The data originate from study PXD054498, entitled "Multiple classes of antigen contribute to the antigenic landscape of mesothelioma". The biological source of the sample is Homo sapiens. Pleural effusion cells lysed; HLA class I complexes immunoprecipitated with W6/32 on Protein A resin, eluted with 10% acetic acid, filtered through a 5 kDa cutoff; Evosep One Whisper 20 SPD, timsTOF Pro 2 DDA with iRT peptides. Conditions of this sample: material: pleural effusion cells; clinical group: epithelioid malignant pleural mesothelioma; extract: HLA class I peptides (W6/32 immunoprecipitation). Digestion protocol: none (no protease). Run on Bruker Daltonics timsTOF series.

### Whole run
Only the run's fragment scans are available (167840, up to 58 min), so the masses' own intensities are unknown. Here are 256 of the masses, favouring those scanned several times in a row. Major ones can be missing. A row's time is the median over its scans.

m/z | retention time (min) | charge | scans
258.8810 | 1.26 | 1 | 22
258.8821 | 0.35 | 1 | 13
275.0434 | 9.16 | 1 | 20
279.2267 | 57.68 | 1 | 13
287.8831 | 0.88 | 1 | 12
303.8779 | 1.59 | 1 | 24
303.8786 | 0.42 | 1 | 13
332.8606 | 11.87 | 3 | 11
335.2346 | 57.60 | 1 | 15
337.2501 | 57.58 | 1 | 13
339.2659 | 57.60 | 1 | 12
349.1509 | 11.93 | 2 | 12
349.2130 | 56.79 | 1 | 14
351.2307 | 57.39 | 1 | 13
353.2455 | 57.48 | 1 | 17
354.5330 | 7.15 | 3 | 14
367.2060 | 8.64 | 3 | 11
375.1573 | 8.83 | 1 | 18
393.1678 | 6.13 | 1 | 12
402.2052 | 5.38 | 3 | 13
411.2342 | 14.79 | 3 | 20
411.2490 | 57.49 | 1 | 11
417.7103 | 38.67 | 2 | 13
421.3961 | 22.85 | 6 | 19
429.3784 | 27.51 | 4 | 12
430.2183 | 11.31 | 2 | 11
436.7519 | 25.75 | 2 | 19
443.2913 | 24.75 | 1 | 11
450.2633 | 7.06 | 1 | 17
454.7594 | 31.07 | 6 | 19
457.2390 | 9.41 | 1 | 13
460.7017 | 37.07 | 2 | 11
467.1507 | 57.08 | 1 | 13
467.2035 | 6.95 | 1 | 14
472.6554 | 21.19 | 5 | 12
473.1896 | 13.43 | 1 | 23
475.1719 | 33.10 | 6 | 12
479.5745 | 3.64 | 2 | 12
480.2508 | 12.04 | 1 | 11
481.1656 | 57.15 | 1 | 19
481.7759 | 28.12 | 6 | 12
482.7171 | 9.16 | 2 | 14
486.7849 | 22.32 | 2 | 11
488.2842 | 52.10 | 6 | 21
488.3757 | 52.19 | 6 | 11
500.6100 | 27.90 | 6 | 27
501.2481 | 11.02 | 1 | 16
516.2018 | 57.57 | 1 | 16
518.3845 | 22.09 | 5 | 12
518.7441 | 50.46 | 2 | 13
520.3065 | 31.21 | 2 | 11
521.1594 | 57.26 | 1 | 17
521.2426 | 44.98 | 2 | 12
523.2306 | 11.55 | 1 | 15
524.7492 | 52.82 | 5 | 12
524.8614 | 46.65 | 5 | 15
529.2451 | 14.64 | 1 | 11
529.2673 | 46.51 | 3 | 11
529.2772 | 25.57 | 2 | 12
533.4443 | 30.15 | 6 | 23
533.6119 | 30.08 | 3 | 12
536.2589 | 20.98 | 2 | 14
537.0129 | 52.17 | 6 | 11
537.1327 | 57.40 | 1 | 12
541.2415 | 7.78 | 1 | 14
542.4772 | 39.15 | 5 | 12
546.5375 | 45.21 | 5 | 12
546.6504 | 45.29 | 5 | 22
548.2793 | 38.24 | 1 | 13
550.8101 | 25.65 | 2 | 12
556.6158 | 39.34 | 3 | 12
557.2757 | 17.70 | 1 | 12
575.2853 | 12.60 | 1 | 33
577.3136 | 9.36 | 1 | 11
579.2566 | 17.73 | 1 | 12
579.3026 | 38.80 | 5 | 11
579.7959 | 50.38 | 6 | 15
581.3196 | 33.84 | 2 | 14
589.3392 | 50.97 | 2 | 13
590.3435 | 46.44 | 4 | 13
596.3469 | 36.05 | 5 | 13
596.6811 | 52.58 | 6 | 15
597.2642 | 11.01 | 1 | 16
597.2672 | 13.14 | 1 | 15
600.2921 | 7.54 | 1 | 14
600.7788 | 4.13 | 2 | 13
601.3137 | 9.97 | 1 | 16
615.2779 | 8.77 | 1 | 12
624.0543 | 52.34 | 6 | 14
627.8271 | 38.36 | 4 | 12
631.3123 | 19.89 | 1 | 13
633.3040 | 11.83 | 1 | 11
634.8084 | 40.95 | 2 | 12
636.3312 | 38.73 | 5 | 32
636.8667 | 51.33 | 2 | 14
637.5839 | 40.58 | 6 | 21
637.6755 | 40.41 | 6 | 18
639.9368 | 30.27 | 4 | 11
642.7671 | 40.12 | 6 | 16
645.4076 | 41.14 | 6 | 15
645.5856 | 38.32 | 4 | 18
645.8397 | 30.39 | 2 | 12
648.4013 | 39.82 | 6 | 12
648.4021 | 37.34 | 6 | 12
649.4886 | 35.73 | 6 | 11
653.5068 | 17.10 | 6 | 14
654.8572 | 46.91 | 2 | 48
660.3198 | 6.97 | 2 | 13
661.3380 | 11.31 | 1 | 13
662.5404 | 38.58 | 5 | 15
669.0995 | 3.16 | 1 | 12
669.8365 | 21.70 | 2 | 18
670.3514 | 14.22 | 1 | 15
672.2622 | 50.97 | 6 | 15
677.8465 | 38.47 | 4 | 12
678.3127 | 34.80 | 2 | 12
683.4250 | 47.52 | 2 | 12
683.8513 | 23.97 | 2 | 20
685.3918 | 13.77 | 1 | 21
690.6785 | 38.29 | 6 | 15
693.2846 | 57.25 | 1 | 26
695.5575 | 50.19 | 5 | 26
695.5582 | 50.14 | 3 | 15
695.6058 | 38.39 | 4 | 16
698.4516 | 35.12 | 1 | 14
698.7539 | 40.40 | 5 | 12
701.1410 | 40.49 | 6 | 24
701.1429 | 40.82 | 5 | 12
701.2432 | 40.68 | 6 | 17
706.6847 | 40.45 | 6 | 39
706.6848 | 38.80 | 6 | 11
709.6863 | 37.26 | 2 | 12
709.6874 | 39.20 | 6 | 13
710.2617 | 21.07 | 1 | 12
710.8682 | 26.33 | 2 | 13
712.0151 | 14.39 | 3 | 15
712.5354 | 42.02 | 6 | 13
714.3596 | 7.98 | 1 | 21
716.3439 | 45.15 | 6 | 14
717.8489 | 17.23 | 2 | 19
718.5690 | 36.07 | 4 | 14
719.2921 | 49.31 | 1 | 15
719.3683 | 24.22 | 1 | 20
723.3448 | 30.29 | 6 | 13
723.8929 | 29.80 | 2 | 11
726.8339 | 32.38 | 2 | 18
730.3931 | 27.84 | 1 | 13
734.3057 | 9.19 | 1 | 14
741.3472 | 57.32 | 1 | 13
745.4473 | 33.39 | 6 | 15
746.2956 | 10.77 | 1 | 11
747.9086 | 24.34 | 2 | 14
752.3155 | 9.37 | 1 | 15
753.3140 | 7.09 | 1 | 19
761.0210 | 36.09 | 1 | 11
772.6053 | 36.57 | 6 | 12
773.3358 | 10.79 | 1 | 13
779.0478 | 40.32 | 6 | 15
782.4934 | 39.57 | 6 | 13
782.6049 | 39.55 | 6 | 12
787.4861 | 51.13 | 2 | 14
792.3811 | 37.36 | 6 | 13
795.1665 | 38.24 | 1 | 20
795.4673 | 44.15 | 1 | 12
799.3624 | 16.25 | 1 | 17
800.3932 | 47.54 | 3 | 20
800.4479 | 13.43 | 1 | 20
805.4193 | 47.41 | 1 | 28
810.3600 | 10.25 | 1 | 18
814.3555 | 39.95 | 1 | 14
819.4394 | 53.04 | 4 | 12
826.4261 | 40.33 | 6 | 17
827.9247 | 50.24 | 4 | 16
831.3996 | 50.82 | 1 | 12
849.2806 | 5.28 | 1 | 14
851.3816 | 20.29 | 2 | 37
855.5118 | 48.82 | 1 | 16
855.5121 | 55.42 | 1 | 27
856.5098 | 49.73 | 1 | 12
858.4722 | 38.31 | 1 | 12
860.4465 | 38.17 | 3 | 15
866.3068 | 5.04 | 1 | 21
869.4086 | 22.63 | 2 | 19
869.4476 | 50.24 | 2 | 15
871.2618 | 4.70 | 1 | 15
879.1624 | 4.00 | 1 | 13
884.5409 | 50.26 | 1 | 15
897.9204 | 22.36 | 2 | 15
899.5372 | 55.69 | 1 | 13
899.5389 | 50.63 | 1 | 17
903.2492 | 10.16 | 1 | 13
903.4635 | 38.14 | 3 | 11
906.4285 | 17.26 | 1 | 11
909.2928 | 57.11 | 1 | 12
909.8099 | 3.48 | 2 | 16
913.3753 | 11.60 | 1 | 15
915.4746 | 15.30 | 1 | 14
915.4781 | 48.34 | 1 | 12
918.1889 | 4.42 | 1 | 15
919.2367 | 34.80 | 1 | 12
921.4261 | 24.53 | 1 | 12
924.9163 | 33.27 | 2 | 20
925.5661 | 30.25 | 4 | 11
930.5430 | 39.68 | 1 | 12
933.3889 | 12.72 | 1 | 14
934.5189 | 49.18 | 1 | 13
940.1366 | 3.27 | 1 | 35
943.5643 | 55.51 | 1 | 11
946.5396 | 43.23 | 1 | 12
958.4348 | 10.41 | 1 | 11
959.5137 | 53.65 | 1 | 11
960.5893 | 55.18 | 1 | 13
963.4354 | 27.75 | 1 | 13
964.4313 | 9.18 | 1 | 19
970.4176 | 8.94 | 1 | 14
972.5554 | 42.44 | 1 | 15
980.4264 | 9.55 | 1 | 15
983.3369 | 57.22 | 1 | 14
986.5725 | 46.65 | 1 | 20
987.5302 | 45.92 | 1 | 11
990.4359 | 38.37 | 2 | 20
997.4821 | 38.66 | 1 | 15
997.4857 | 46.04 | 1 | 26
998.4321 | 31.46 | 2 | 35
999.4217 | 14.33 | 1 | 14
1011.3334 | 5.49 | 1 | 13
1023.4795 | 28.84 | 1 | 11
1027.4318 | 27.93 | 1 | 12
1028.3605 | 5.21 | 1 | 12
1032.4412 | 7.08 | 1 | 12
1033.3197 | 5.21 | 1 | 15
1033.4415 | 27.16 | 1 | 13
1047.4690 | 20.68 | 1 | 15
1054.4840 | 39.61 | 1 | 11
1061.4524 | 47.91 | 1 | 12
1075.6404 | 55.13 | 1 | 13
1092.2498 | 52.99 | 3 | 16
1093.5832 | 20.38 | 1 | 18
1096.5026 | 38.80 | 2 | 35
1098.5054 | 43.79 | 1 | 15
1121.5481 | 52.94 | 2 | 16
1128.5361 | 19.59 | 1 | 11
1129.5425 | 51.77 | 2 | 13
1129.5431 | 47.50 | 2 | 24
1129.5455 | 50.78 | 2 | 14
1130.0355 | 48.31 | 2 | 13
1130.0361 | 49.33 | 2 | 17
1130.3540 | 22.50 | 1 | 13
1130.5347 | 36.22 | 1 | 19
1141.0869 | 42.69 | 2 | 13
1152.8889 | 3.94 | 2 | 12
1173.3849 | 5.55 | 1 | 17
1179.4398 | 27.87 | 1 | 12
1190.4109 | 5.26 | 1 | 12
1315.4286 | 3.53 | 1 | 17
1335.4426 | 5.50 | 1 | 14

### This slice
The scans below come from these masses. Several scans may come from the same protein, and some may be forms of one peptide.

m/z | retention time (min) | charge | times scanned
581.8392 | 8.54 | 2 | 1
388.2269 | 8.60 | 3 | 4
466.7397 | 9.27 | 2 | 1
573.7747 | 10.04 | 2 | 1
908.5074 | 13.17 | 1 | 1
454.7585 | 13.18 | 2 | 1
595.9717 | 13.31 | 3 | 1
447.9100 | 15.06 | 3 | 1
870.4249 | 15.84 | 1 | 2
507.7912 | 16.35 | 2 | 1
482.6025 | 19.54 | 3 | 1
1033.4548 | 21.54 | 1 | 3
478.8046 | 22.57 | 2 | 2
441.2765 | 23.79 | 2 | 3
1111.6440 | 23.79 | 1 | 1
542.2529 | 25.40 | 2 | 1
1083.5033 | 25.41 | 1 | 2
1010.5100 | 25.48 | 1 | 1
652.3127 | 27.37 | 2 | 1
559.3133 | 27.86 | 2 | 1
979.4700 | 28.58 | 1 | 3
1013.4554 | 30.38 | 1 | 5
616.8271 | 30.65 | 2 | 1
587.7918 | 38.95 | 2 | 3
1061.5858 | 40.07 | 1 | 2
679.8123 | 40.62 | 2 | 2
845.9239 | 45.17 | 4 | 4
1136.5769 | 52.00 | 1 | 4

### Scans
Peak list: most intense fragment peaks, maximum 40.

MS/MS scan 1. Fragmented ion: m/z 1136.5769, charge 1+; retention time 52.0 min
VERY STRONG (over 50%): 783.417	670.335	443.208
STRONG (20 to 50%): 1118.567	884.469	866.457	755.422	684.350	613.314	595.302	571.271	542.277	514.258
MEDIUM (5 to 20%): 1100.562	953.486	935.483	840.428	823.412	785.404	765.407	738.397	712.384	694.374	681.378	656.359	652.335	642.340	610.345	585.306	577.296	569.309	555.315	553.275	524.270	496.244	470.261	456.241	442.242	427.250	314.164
Hits:
#1 DVVEVAGLTSF | 0.99
Protein: Sperm-associated antigen 7 (SPAG7, O75391)
Peak annotations: 314.164 is b3, 427.250 is VVEV internal, 443.208 is b4, 524.270 is y5, 542.277 is b5, 577.296 is y6-H2O, 595.302 is y6, 613.314 is b6, 642.340 is a7, 670.335 is b7, 694.374 is y7, 755.422 is a8, 765.407 is b8-H2O, 783.417 is b8, 823.412 is y8, 866.457 is b9-H2O, 884.469 is b9, 953.486 is b10-H2O, 1118.567 is precursor-H2O

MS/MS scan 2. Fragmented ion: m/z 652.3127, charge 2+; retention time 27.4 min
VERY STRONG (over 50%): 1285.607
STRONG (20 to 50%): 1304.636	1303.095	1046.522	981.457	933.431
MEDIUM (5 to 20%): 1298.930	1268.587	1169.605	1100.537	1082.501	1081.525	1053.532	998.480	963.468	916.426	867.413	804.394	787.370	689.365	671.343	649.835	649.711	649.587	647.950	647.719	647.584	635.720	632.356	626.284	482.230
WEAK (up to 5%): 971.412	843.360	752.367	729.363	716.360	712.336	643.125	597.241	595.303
Hits:
#1 QEIEDRLNTW | 0.99
Protein: Nesprin-2 (SYNE2, Q8WXH0)
Peak annotations: 597.241 is b5-H2O, 689.365 is y5, 787.370 is y6-NH3, 804.394 is y6, 867.413 is b7-NH3, 933.431 is y7, 981.457 is b8-NH3, 998.480 is b8, 1046.522 is y8, 1081.525 is b9-H2O, 1082.501 is b9-NH3

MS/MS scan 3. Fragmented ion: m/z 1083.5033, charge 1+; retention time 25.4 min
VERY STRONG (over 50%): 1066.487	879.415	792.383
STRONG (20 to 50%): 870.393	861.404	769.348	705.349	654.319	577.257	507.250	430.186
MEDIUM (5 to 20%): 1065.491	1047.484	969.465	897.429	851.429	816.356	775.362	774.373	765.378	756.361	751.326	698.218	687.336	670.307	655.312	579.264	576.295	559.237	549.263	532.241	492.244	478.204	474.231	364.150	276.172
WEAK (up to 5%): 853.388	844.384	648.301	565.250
Hits:
#1 NVTDFKSSW | 0.99
Protein: Nesprin-2 (SYNE2, Q8WXH0)
Peak annotations: 276.172 is FK internal, 364.150 is TDF internal, 430.186 is b4, 492.244 is TDFK internal, 507.250 is y4, 549.263 is a5, 577.257 is b5, 654.319 is y5, 655.312 is y5 13C, 687.336 is b6-H2O, 705.349 is b6, 751.326 is y6-H2O, 769.348 is y6, 774.373 is b7-H2O, 775.362 is b7-NH3, 792.383 is b7, 851.429 is a8, 861.404 is b8-H2O, 870.393 is y7, 879.415 is b8, 969.465 is y8, 1065.491 is precursor-H2O, 1066.487 is precursor-NH3

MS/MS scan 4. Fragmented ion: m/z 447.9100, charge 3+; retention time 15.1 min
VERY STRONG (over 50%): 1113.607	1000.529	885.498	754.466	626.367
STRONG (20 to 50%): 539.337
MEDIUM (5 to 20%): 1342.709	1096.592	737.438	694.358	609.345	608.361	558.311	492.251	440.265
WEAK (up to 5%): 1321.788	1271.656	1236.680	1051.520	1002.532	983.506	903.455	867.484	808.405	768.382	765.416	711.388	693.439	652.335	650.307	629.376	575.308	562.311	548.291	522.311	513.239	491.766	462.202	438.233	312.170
Hits:
#1 DLIDMKSVKHR | 0.99
Protein: Nesprin-2 (SYNE2, Q8WXH0)
Peak annotations: 312.170 is y2, 440.265 is y3, 462.202 is DMKS internal, 491.766 is y8-H2O 2+, 492.251 is y8-NH3 2+, 522.311 is y4-NH3, 539.337 is y4, 548.291 is y9-H2O 2+, 575.308 is b10-H2O 2+, 608.361 is y5-H2O, 609.345 is y5-NH3, 626.367 is y5, 737.438 is y6-NH3, 754.466 is y6, 867.484 is y7-H2O, 885.498 is y7, 983.506 is y8-NH3, 1000.529 is y8, 1096.592 is y9-NH3, 1113.607 is y9

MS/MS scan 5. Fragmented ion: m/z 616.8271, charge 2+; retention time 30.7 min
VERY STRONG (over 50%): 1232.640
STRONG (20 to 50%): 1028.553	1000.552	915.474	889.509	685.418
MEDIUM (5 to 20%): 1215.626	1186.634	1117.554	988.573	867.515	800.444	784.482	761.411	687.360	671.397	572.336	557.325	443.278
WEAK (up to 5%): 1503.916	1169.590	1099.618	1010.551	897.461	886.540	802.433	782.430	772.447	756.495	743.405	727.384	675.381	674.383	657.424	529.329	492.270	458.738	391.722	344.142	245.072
Hits:
#1 DEVKSKLDIW | 0.99
Protein: Nesprin-2 (SYNE2, Q8WXH0)
Peak annotations: 245.072 is b2, 344.142 is b3, 391.722 is b7-H2O 2+, 674.383 is y5, 687.360 is b6, 743.405 is y6-H2O, 761.411 is y6, 772.447 is a7, 782.430 is b7-H2O, 800.444 is b7, 889.509 is y7, 897.461 is b8-H2O, 915.474 is b8, 988.573 is y8, 1000.552 is a9, 1010.551 is b9-H2O, 1028.553 is b9, 1232.640 is precursor

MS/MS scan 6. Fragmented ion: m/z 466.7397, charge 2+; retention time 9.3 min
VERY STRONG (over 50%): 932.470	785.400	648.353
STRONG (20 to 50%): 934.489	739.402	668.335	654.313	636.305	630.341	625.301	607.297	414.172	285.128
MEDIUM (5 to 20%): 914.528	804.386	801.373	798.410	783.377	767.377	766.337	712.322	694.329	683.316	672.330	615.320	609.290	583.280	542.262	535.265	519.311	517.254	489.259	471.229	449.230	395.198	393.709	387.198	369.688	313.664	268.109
Hits:
#1 FHEKTSAL | 0.99
Protein: Nesprin-2 (SYNE2, Q8WXH0)
Peak annotations: 285.128 is b2, 395.198 is HEK internal, 414.172 is b3, 519.311 is y5, 542.262 is b4, 625.301 is b5-H2O, 630.341 is y6-H2O, 648.353 is y6, 712.322 is b6-H2O, 767.377 is y7-H2O, 783.377 is b7-H2O, 785.400 is y7, 801.373 is b7, 932.470 is precursor

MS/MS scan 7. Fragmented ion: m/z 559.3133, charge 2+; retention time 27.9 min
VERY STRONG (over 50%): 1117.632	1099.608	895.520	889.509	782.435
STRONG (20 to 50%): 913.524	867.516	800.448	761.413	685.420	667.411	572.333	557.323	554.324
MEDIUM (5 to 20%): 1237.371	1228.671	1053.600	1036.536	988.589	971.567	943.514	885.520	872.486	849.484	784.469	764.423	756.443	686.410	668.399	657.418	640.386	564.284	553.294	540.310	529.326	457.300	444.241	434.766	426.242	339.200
Compared with scan 5, this peptide measures about 115.03 Da lighter. Recurring here: that scan's y6, y7 and y8. Moved by the same mass: that scan's b6 to 572.333 (b5 here), b7 to 685.420 (b6 here), b8 to 800.448 (b7 here), b9 to 913.524 (b8 here).
Hits:
#1 EVKSKLDIW | 0.99
Protein: Nesprin-2 (SYNE2, Q8WXH0)
Peak annotations: 339.200 is b3-H2O, 444.241 is b4, 554.324 is b5-H2O, 572.333 is b5, 657.418 is a6, 667.411 is b6-H2O, 668.399 is b6-NH3, 685.420 is b6, 761.413 is y6, 782.435 is b7-H2O, 800.448 is b7, 872.486 is y7-NH3, 889.509 is y7, 895.520 is b8-H2O, 913.524 is b8, 988.589 is y8, 1117.632 is precursor

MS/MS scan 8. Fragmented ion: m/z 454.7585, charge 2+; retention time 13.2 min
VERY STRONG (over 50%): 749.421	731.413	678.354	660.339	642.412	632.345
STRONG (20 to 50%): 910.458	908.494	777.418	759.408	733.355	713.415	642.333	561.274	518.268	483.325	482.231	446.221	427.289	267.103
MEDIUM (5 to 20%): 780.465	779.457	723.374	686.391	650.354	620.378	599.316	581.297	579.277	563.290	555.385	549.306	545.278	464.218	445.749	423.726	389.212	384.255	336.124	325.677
Hits:
#1 EHSKPVVL | 0.99
Protein: Nesprin-2 (SYNE2, Q8WXH0)
Peak annotations: 267.103 is b2, 336.124 is b3-H2O, 389.212 is b7 2+, 427.289 is y4, 445.749 is precursor-H2O 2+, 464.218 is b4-H2O, 482.231 is b4, 555.385 is y5, 561.274 is b5-H2O, 579.277 is b5, 642.412 is y6, 650.354 is a6, 660.339 is b6-H2O, 678.354 is b6, 749.421 is a7, 759.408 is b7-H2O, 777.418 is b7, 779.457 is y7

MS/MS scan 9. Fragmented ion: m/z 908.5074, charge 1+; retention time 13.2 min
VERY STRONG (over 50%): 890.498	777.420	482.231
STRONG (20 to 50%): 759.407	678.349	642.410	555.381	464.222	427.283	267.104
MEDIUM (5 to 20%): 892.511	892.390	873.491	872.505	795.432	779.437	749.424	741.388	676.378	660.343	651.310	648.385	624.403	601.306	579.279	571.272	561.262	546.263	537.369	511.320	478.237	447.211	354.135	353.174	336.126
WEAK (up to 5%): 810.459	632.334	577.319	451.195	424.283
The same neutral mass as scan 8, at another charge and at about the same time. Shared peaks include scan 8's b2, b4, b5, b6, b7, y4, y5 and y6.
Hits:
#1 EHSKPVVL | 0.99
Protein: Nesprin-2 (SYNE2, Q8WXH0)
Peak annotations: 267.104 is b2, 354.135 is b3, 424.283 is KPVV internal, 427.283 is y4, 464.222 is b4-H2O, 482.231 is b4, 555.381 is y5, 561.262 is b5-H2O, 579.279 is b5, 624.403 is y6-H2O, 642.410 is y6, 660.343 is b6-H2O, 678.349 is b6, 749.424 is a7, 759.407 is b7-H2O, 777.420 is b7, 890.498 is precursor-H2O

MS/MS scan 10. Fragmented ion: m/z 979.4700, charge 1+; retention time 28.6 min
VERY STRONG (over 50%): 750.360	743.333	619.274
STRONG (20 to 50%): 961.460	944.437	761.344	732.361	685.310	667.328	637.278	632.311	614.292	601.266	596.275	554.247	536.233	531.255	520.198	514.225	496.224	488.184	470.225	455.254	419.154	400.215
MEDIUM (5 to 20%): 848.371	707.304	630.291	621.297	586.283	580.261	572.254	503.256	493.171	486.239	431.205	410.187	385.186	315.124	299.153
Hits:
#1 TQIGMTESL | 0.99
Protein: Nesprin-2 (SYNE2, Q8WXH0)
Peak annotations: 400.215 is b4, 419.154 is GMTE internal, 431.205 is y4-H2O, 503.256 is a5, 514.225 is b5-NH3, 531.255 is b5, 580.261 is y5, 614.292 is b6-H2O, 619.274 is y6-H2O, 632.311 is b6, 637.278 is y6, 732.361 is y7-H2O, 743.333 is b7-H2O, 750.360 is y7, 761.344 is b7, 848.371 is b8, 961.460 is precursor-H2O

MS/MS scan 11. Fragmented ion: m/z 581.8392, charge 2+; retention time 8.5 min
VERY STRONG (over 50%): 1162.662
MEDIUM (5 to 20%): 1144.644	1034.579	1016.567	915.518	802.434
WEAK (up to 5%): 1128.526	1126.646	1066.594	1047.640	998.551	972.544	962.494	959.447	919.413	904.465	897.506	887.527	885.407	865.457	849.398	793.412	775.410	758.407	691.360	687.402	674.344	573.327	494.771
Hits:
#1 DTSRLTKITK | 0.99
Protein: Eukaryotic translation initiation factor 4 gamma 1 (EIF4G1, Q04637)
Peak annotations: 573.327 is precursor-NH3 2+, 674.344 is b6, 802.434 is b7, 887.527 is a8, 897.506 is b8-H2O, 915.518 is b8, 998.551 is b9-H2O, 1016.567 is b9, 1047.640 is y9, 1162.662 is precursor

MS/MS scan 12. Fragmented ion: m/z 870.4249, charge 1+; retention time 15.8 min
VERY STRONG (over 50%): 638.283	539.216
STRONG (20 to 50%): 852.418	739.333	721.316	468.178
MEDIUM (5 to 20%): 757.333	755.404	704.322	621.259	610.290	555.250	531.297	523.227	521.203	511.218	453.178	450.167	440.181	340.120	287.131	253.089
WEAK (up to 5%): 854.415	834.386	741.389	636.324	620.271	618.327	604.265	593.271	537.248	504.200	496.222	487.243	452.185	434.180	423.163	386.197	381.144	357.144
Hits:
#1 DHSQAVTL | 0.99
Protein: Nesprin-2 (SYNE2, Q8WXH0)
Peak annotations: 253.089 is b2, 287.131 is SQA internal, 340.120 is b3, 386.197 is SQAV internal, 440.181 is a4, 450.167 is b4-H2O, 468.178 is b4, 511.218 is a5, 521.203 is b5-H2O, 531.297 is y5, 539.216 is b5, 610.290 is a6, 618.327 is y6, 620.271 is b6-H2O, 621.259 is b6-NH3, 638.283 is b6, 721.316 is b7-H2O, 739.333 is b7, 755.404 is y7, 852.418 is precursor-H2O

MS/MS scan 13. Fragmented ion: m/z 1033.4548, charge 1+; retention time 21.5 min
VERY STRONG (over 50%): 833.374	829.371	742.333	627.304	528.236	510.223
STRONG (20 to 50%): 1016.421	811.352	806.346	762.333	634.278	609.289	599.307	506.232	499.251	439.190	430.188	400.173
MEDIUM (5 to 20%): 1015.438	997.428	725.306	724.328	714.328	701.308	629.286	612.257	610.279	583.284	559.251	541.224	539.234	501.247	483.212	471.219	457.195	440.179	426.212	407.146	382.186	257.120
Hits:
#1 EAAQGAVDSW | 0.99
Protein: Nesprin-2 (SYNE2, Q8WXH0)
Peak annotations: 257.120 is AQG internal, 400.173 is b4, 407.146 is y3, 439.190 is b5-H2O, 440.179 is b5-NH3, 457.195 is b5, 506.232 is y4, 510.223 is b6-H2O, 528.236 is b6, 559.251 is y5-H2O, 599.307 is a7, 609.289 is b7-H2O, 610.279 is b7-NH3, 627.304 is b7, 634.278 is y6, 714.328 is a8, 724.328 is b8-H2O, 725.306 is b8-NH3, 742.333 is b8, 762.333 is y7, 811.352 is b9-H2O, 829.371 is b9, 833.374 is y8, 1015.438 is precursor-H2O, 1016.421 is precursor-NH3

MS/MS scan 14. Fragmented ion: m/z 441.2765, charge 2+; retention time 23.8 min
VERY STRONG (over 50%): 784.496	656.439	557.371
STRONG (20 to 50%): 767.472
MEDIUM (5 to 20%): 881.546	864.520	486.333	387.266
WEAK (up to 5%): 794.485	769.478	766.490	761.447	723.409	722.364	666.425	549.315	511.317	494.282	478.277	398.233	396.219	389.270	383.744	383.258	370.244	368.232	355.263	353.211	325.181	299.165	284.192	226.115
Hits:
#1 PQVAVIVR | 0.99
Protein: Eukaryotic translation initiation factor 4 gamma 1 (EIF4G1, Q04637)
Peak annotations: 226.115 is b2, 284.192 is AVI internal, 299.165 is QVA internal, 325.181 is b3, 370.244 is y3-NH3, 383.258 is VAVI internal, 387.266 is y3, 396.219 is b4, 398.233 is QVAV internal, 486.333 is y4, 557.371 is y5, 656.439 is y6, 767.472 is y7-NH3, 784.496 is y7, 881.546 is precursor

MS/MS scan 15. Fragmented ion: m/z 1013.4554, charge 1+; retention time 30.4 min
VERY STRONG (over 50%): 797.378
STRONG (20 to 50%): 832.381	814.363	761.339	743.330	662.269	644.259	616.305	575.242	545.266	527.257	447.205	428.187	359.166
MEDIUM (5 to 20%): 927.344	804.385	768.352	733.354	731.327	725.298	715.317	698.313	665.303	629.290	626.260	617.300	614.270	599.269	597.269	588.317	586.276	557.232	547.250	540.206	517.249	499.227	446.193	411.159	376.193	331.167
Hits:
#1 SEPNFSVAY | 0.99
Protein: Eukaryotic translation initiation factor 4 gamma 1 (EIF4G1, Q04637)
Peak annotations: 359.166 is PNF internal, 411.159 is b4-NH3, 446.193 is PNFS internal, 545.266 is PNFSV internal, 547.250 is a5, 557.232 is b5-H2O, 575.242 is b5, 586.276 is y5, 616.305 is PNFSVA internal, 617.300 is PNFSVA internal 13C, 644.259 is b6-H2O, 662.269 is b6, 733.354 is a7, 743.330 is b7-H2O, 761.339 is b7, 797.378 is y7, 804.385 is a8, 814.363 is b8-H2O, 832.381 is b8

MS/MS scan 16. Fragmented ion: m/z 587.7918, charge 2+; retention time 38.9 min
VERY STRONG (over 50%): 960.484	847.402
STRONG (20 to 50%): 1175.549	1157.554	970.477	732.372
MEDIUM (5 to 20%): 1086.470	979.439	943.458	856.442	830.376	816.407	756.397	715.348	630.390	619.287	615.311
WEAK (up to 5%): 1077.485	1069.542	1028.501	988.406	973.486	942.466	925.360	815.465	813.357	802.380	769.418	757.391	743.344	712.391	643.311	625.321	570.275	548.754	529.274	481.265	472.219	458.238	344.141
Hits:
#1 DVLDLRGSNW | 0.99
Protein: Eukaryotic translation initiation factor 4 gamma 1 (EIF4G1, Q04637)
Peak annotations: 619.287 is y5, 712.391 is b6, 715.348 is y6-NH3, 732.372 is y6, 769.418 is b7, 830.376 is y7-NH3, 847.402 is y7, 856.442 is b8, 942.466 is y8-H2O, 943.458 is y8-NH3, 960.484 is y8, 970.477 is b9

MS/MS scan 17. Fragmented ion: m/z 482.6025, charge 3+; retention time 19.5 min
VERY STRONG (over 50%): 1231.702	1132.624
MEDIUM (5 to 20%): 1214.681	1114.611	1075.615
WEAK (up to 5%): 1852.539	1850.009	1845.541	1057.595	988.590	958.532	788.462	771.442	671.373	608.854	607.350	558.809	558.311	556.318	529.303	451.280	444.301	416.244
Hits:
#1 DVVGSSISKELRR | 0.99
Protein: Nesprin-2 (SYNE2, Q8WXH0)
Peak annotations: 416.244 is SISK internal, 444.301 is y3, 451.280 is y7 2+, 529.303 is y9-H2O 2+, 556.318 is y4-NH3, 558.311 is b11 2+, 607.350 is y11-H2O 2+, 771.442 is y6-NH3, 788.462 is y6, 988.590 is y8, 1057.595 is y9-H2O, 1075.615 is y9, 1114.611 is y10-H2O, 1132.624 is y10, 1214.681 is y11-NH3, 1231.702 is y11

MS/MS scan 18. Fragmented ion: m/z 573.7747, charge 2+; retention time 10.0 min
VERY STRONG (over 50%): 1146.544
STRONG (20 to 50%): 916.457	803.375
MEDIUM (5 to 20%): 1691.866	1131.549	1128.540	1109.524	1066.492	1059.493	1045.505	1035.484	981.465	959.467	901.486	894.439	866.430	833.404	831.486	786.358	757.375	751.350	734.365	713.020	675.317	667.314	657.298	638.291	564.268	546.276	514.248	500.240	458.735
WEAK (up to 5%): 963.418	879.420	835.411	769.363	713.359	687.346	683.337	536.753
Hits:
#1 TEIQERHSF | 0.99
Protein: Nesprin-2 (SYNE2, Q8WXH0)
Peak annotations: 458.735 is y7 2+, 500.240 is EIQE internal, 514.248 is y8-H2O 2+, 546.276 is y4, 675.317 is y5, 757.375 is b6, 803.375 is y6, 894.439 is b7, 916.457 is y7, 981.465 is b8, 1045.505 is y8, 1146.544 is precursor

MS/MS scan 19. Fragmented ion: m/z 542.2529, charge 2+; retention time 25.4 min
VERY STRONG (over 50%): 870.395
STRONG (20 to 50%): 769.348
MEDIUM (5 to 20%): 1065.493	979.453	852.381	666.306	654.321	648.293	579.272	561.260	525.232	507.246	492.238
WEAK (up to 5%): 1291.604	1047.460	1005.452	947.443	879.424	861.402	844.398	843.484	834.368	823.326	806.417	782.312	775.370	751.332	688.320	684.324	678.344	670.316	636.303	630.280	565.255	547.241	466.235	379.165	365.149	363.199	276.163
Same neutral mass as scan 3, in a different charge state and at about the same time. The peaks in common include that scan's b8, y4, y5, y6 and y7.
Hits:
#1 NVTDFKSSW | 0.99
Protein: Nesprin-2 (SYNE2, Q8WXH0)
Peak annotations: 363.199 is FKS internal, 379.165 is y3, 492.238 is TDFK internal, 507.246 is y4, 636.303 is y5-H2O, 654.321 is y5, 688.320 is b6-NH3, 751.332 is y6-H2O, 769.348 is y6, 775.370 is b7-NH3, 852.381 is y7-H2O, 861.402 is b8-H2O, 870.395 is y7, 879.424 is b8

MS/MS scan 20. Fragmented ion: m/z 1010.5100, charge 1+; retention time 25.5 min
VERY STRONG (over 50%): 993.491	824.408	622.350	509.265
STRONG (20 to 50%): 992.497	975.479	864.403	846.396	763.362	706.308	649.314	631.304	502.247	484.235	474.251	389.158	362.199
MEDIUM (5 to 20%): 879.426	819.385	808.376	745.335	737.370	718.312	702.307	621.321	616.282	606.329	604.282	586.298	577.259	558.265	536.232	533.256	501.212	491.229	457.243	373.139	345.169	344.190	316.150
Hits:
#1 SVSDLFNTK | 0.99
Protein: Nesprin-2 (SYNE2, Q8WXH0)
Peak annotations: 316.150 is SDL internal, 344.190 is y3-H2O, 362.199 is y3, 389.158 is b4, 474.251 is a5, 484.235 is b5-H2O, 502.247 is b5, 509.265 is y4, 621.321 is a6, 622.350 is y5, 631.304 is b6-H2O, 649.314 is b6, 737.370 is y6, 745.335 is b7-H2O, 763.362 is b7, 824.408 is y7, 846.396 is b8-H2O, 864.403 is b8, 992.497 is precursor-H2O, 993.491 is precursor-NH3

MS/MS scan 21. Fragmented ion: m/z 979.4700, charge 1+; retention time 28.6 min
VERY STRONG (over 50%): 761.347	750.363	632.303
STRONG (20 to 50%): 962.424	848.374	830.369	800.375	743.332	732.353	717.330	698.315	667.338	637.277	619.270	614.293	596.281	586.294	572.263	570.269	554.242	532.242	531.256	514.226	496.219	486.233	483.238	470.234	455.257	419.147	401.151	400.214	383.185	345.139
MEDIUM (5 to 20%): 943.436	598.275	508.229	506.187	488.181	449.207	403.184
Same precursor as scan 10 and at about the same time. The peaks in common include scan 10's b4, b5, b6, b7, b8, y6 and y7.
Hits:
#1 TQIGMTESL | 0.99
Protein: Nesprin-2 (SYNE2, Q8WXH0)
Peak annotations: 383.185 is b4-NH3, 400.214 is b4, 514.226 is b5-NH3, 531.256 is b5, 614.293 is b6-H2O, 619.270 is y6-H2O, 632.303 is b6, 637.277 is y6, 732.353 is y7-H2O, 743.332 is b7-H2O, 750.363 is y7, 761.347 is b7, 830.369 is b8-H2O, 848.374 is b8, 962.424 is precursor-NH3

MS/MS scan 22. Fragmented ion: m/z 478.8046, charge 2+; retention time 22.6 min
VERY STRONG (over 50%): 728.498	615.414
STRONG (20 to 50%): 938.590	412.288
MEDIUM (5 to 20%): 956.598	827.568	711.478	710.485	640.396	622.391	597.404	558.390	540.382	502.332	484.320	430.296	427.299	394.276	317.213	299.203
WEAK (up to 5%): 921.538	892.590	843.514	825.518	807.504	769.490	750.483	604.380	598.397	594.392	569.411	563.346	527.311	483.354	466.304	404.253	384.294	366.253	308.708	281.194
Hits:
#1 EVIGKLKGL | 0.99
Protein: Nesprin-2 (SYNE2, Q8WXH0)
Peak annotations: 299.203 is y3-H2O, 317.213 is y3, 404.253 is b8-H2O 2+, 412.288 is y4-H2O, 427.299 is GKLK internal, 430.296 is y4, 527.311 is b5, 558.390 is y5, 598.397 is y6-NH3, 615.414 is y6, 622.391 is b6-H2O, 640.396 is b6, 711.478 is y7-NH3, 728.498 is y7, 750.483 is b7-H2O, 807.504 is b8-H2O, 825.518 is b8, 827.568 is y8, 956.598 is precursor

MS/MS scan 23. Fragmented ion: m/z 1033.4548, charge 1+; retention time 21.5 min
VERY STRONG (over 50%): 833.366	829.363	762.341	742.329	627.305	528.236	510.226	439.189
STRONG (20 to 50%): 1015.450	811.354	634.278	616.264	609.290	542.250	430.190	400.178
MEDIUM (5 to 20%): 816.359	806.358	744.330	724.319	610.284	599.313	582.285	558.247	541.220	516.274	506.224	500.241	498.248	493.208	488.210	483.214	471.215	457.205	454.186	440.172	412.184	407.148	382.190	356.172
The same precursor as scan 13 and at about the same time. Recurring here: scan 13's b7, b8, b9, y3, y4, y6, y7 and y8.
Hits:
#1 EAAQGAVDSW | 0.99
Protein: Nesprin-2 (SYNE2, Q8WXH0)
Peak annotations: 400.178 is b4, 407.148 is y3, 439.189 is b5-H2O, 440.172 is b5-NH3, 457.205 is b5, 488.210 is y4-H2O, 500.241 is a6, 506.224 is y4, 510.226 is b6-H2O, 528.236 is b6, 599.313 is a7, 609.290 is b7-H2O, 610.284 is b7-NH3, 616.264 is y6-H2O, 627.305 is b7, 634.278 is y6, 724.319 is b8-H2O, 742.329 is b8, 744.330 is y7-H2O, 762.341 is y7, 811.354 is b9-H2O, 816.359 is y8-NH3, 829.363 is b9, 833.366 is y8, 1015.450 is precursor-H2O

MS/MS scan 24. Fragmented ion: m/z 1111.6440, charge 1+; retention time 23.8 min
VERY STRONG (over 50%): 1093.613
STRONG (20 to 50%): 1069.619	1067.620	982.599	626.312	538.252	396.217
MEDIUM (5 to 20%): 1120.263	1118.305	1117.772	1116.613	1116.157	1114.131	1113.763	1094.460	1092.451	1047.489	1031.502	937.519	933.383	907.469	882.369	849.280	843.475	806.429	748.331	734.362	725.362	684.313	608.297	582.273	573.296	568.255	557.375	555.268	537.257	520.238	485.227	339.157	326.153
Compared with scan 14, this peptide measures about 230.10 Da heavier. Shared peaks include scan 14's y5. Moved by the same mass: that scan's b3 to 555.268 (b5 here), b4 to 626.312 (b6 here).
Hits:
#1 ETPQVAVIVR | 0.99
Protein: Eukaryotic translation initiation factor 4 gamma 1 (EIF4G1, Q04637)
Peak annotations: 396.217 is PQVA internal, 537.257 is b5-H2O, 538.252 is b5-NH3, 555.268 is b5, 557.375 is y5, 608.297 is b6-H2O, 626.312 is b6, 725.362 is b7, 937.519 is b9, 982.599 is y9, 1093.613 is precursor-H2O

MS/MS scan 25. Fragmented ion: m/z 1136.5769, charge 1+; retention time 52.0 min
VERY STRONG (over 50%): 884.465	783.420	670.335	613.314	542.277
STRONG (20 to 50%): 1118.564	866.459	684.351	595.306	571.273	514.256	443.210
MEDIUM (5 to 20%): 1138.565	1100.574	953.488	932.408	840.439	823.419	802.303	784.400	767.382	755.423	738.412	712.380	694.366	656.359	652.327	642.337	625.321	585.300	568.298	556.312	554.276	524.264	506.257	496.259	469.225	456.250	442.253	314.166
Same precursor as scan 1 and at about the same time. Recurring here: that scan's b6, b7, b8, b9, y5, y6, y7 and y8.
Hits:
#1 DVVEVAGLTSF | 0.99
Protein: Sperm-associated antigen 7 (SPAG7, O75391)
Peak annotations: 314.166 is b3, 443.210 is b4, 506.257 is y5-H2O, 524.264 is y5, 542.277 is b5, 595.306 is y6, 613.314 is b6, 642.337 is a7, 652.327 is b7-H2O, 670.335 is b7, 694.366 is y7, 755.423 is a8, 783.420 is b8, 823.419 is y8, 866.459 is b9-H2O, 884.465 is b9, 953.488 is b10-H2O, 1118.564 is precursor-H2O

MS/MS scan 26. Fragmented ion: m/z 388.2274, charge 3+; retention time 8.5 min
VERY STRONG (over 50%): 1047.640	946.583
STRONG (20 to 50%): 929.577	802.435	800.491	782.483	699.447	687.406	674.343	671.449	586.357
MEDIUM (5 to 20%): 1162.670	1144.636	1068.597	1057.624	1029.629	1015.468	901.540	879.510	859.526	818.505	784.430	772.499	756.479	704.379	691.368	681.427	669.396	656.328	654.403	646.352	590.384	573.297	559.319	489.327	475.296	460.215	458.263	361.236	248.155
The same neutral mass as scan 11, at another charge and at about the same time. Recurring here: that scan's b6, b7 and y9.
Hits:
#1 DTSRLTKITK | 0.99
Protein: Eukaryotic translation initiation factor 4 gamma 1 (EIF4G1, Q04637)
Peak annotations: 248.155 is y2, 361.236 is y3, 458.263 is b8 2+, 460.215 is b4, 489.327 is y4, 573.297 is b5, 590.384 is y5, 646.352 is a6, 656.328 is b6-H2O, 674.343 is b6, 784.430 is b7-H2O, 802.435 is b7, 929.577 is y8-NH3, 946.583 is y8, 1029.629 is y9-H2O, 1047.640 is y9, 1162.670 is precursor

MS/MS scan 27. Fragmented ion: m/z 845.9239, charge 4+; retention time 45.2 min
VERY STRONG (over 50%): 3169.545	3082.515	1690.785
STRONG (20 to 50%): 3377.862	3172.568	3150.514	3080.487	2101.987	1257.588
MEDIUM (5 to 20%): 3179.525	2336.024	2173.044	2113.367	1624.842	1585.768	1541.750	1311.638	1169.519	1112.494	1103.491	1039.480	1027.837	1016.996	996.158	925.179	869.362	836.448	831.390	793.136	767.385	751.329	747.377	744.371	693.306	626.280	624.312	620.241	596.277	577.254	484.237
Hits: not identified

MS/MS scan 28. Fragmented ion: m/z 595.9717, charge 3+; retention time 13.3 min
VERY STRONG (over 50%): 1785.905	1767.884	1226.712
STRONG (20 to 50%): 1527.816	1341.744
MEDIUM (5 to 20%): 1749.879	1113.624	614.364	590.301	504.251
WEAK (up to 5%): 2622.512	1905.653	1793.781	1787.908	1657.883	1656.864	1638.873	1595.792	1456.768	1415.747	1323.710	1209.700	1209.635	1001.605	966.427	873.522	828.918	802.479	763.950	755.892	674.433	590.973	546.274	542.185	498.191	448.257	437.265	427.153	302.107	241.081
Hits:
#1 EEWDPQKAEEKRKL | 0.99
Protein: Sperm-associated antigen 7 (SPAG7, O75391)
Peak annotations: 241.081 is b2-H2O, 302.107 is WD internal, 427.153 is b3-H2O, 437.265 is y7 2+, 542.185 is b4-H2O, 590.301 is precursor-NH3 3+, 755.892 is y12-NH3 2+, 802.479 is y6, 828.918 is y13 2+, 873.522 is y7, 966.427 is b8-H2O, 1001.605 is y8, 1209.700 is y10-NH3, 1226.712 is y10, 1323.710 is y11-H2O, 1341.744 is y11, 1527.816 is y12, 1638.873 is y13-H2O, 1656.864 is y13, 1657.883 is y13 13C, 1785.905 is precursor

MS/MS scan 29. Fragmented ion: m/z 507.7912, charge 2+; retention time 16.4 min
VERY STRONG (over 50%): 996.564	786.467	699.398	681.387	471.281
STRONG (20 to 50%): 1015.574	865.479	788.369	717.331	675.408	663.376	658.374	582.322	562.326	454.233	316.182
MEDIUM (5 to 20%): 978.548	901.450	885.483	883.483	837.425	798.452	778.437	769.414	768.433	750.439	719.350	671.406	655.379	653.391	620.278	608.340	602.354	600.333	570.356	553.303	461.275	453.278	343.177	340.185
Hits:
#1 EVKDKVPSL | 0.99
Protein: Nesprin-2 (SYNE2, Q8WXH0)
Peak annotations: 316.182 is y3, 340.185 is b3-NH3, 582.322 is b5-H2O, 600.333 is b5, 658.374 is y6, 671.406 is a6, 681.387 is b6-H2O, 699.398 is b6, 778.437 is b7-H2O, 786.467 is y7, 865.479 is b8-H2O, 883.483 is b8

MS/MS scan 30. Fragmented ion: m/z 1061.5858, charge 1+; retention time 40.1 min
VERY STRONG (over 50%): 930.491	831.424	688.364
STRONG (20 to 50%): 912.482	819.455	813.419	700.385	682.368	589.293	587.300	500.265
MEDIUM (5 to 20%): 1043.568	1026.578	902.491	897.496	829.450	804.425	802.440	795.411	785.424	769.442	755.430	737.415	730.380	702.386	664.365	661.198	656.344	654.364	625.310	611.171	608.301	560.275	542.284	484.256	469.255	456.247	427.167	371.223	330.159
Hits:
#1 EIKESLMVL | 0.98
Protein: Nesprin-2 (SYNE2, Q8WXH0)
Peak annotations: 330.159 is ESL internal, 371.223 is b3, 500.265 is b4, 587.300 is b5, 682.368 is b6-H2O, 700.385 is b6, 802.440 is y7-NH3, 813.419 is b7-H2O, 819.455 is y7, 831.424 is b7, 902.491 is a8, 912.482 is b8-H2O, 930.491 is b8, 1043.568 is precursor-H2O

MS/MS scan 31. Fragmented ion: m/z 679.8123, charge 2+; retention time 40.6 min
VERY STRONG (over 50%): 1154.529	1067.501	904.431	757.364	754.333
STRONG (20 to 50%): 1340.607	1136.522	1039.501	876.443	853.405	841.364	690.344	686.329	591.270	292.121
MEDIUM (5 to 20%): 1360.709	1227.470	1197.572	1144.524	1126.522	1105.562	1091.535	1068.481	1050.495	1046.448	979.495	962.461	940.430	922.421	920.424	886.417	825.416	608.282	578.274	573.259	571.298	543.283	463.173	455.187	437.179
Hits:
#1 DVVKEDAFYSW | 0.99
Protein: Eukaryotic translation initiation factor 4 gamma 1 (EIF4G1, Q04637)
Peak annotations: 292.121 is y2, 437.179 is y3-H2O, 455.187 is y3, 463.173 is EDAF internal, 571.298 is b5, 686.329 is b6, 757.364 is b7, 876.443 is a8, 886.417 is b8-H2O, 904.431 is b8, 1039.501 is a9, 1050.495 is b9-NH3, 1067.501 is b9, 1126.522 is y9-H2O, 1136.522 is b10-H2O, 1144.524 is y9, 1154.529 is b10

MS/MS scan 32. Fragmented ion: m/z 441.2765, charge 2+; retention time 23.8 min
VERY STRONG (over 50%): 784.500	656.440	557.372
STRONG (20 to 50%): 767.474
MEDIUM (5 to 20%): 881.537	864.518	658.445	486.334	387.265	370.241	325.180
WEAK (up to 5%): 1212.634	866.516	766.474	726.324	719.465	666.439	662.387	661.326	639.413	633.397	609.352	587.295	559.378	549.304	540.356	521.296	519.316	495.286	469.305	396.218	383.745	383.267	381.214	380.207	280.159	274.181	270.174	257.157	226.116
The same precursor as scan 14 and at about the same time. Shared peaks include scan 14's b2, b3, b4, y3, y4, y5, y6 and y7.
Hits:
#1 PQVAVIVR | 0.99
Protein: Eukaryotic translation initiation factor 4 gamma 1 (EIF4G1, Q04637)
Peak annotations: 226.116 is b2, 257.157 is y2-NH3, 270.174 is VAV internal, 274.181 is y2, 325.180 is b3, 370.241 is y3-NH3, 383.267 is VAVI internal, 387.265 is y3, 396.218 is b4, 469.305 is y4-NH3, 486.334 is y4, 495.286 is b5, 540.356 is y5-NH3, 557.372 is y5, 639.413 is y6-NH3, 656.440 is y6, 767.474 is y7-NH3, 784.500 is y7, 881.537 is precursor

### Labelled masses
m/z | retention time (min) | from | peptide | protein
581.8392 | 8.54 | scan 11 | DTSRLTKITK | EIF4G1
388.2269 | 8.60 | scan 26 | DTSRLTKITK | EIF4G1
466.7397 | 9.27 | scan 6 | FHEKTSAL | SYNE2
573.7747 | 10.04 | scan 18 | TEIQERHSF | SYNE2
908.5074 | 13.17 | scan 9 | EHSKPVVL | SYNE2
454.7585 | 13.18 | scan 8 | EHSKPVVL | SYNE2
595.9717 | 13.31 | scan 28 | EEWDPQKAEEKRKL | SPAG7
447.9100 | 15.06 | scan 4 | DLIDMKSVKHR | SYNE2
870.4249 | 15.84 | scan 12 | DHSQAVTL | SYNE2
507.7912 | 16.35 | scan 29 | EVKDKVPSL | SYNE2
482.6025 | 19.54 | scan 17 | DVVGSSISKELRR | SYNE2
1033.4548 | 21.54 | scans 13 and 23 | EAAQGAVDSW | SYNE2
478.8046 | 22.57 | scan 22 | EVIGKLKGL | SYNE2
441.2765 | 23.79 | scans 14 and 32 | PQVAVIVR | EIF4G1
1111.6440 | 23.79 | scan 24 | ETPQVAVIVR | EIF4G1
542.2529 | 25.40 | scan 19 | NVTDFKSSW | SYNE2
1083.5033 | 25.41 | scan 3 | NVTDFKSSW | SYNE2
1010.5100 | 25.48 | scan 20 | SVSDLFNTK | SYNE2
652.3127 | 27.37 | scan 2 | QEIEDRLNTW | SYNE2
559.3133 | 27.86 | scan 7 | EVKSKLDIW | SYNE2
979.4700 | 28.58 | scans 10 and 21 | TQIGMTESL | SYNE2
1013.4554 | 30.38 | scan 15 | SEPNFSVAY | EIF4G1
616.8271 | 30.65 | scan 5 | DEVKSKLDIW | SYNE2
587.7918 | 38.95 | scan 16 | DVLDLRGSNW | EIF4G1
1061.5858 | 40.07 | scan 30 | EIKESLMVL | SYNE2
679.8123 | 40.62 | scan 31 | DVVKEDAFYSW | EIF4G1
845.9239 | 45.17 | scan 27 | unknown | -
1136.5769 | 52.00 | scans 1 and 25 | DVVEVAGLTSF | SPAG7

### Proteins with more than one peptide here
- Scans 1, 25 and 28: 2 peptides of Sperm-associated antigen 7 (SPAG7, O75391). These scans cover residues 83-93 and 125-138 of its 227 residues.
- Scans 2, 3, 4, 5, 6, 7, 8, 9, 10, 12, 13, 17, 18, 19, 20, 21, 22, 23, 29 and 30: 16 peptides of Nesprin-2 (SYNE2, Q8WXH0). These scans cover residues 202-210, 226-236, 415-422, 496-505, 641-653, 1759-1767, 1820-1828, 2059-2067, 2788-2796, 2948-2955, 3580-3588, 5301-5308, 5339-5347, 5910-5919 and 6643-6652 of its 6885 residues.
- Scans 11, 14, 15, 16, 24, 26, 31 and 32: 6 peptides of Eukaryotic translation initiation factor 4 gamma 1 (EIF4G1, Q04637). These scans cover residues 222-231, 807-815, 981-990, 1065-1074 and 1553-1563 of its 1599 residues.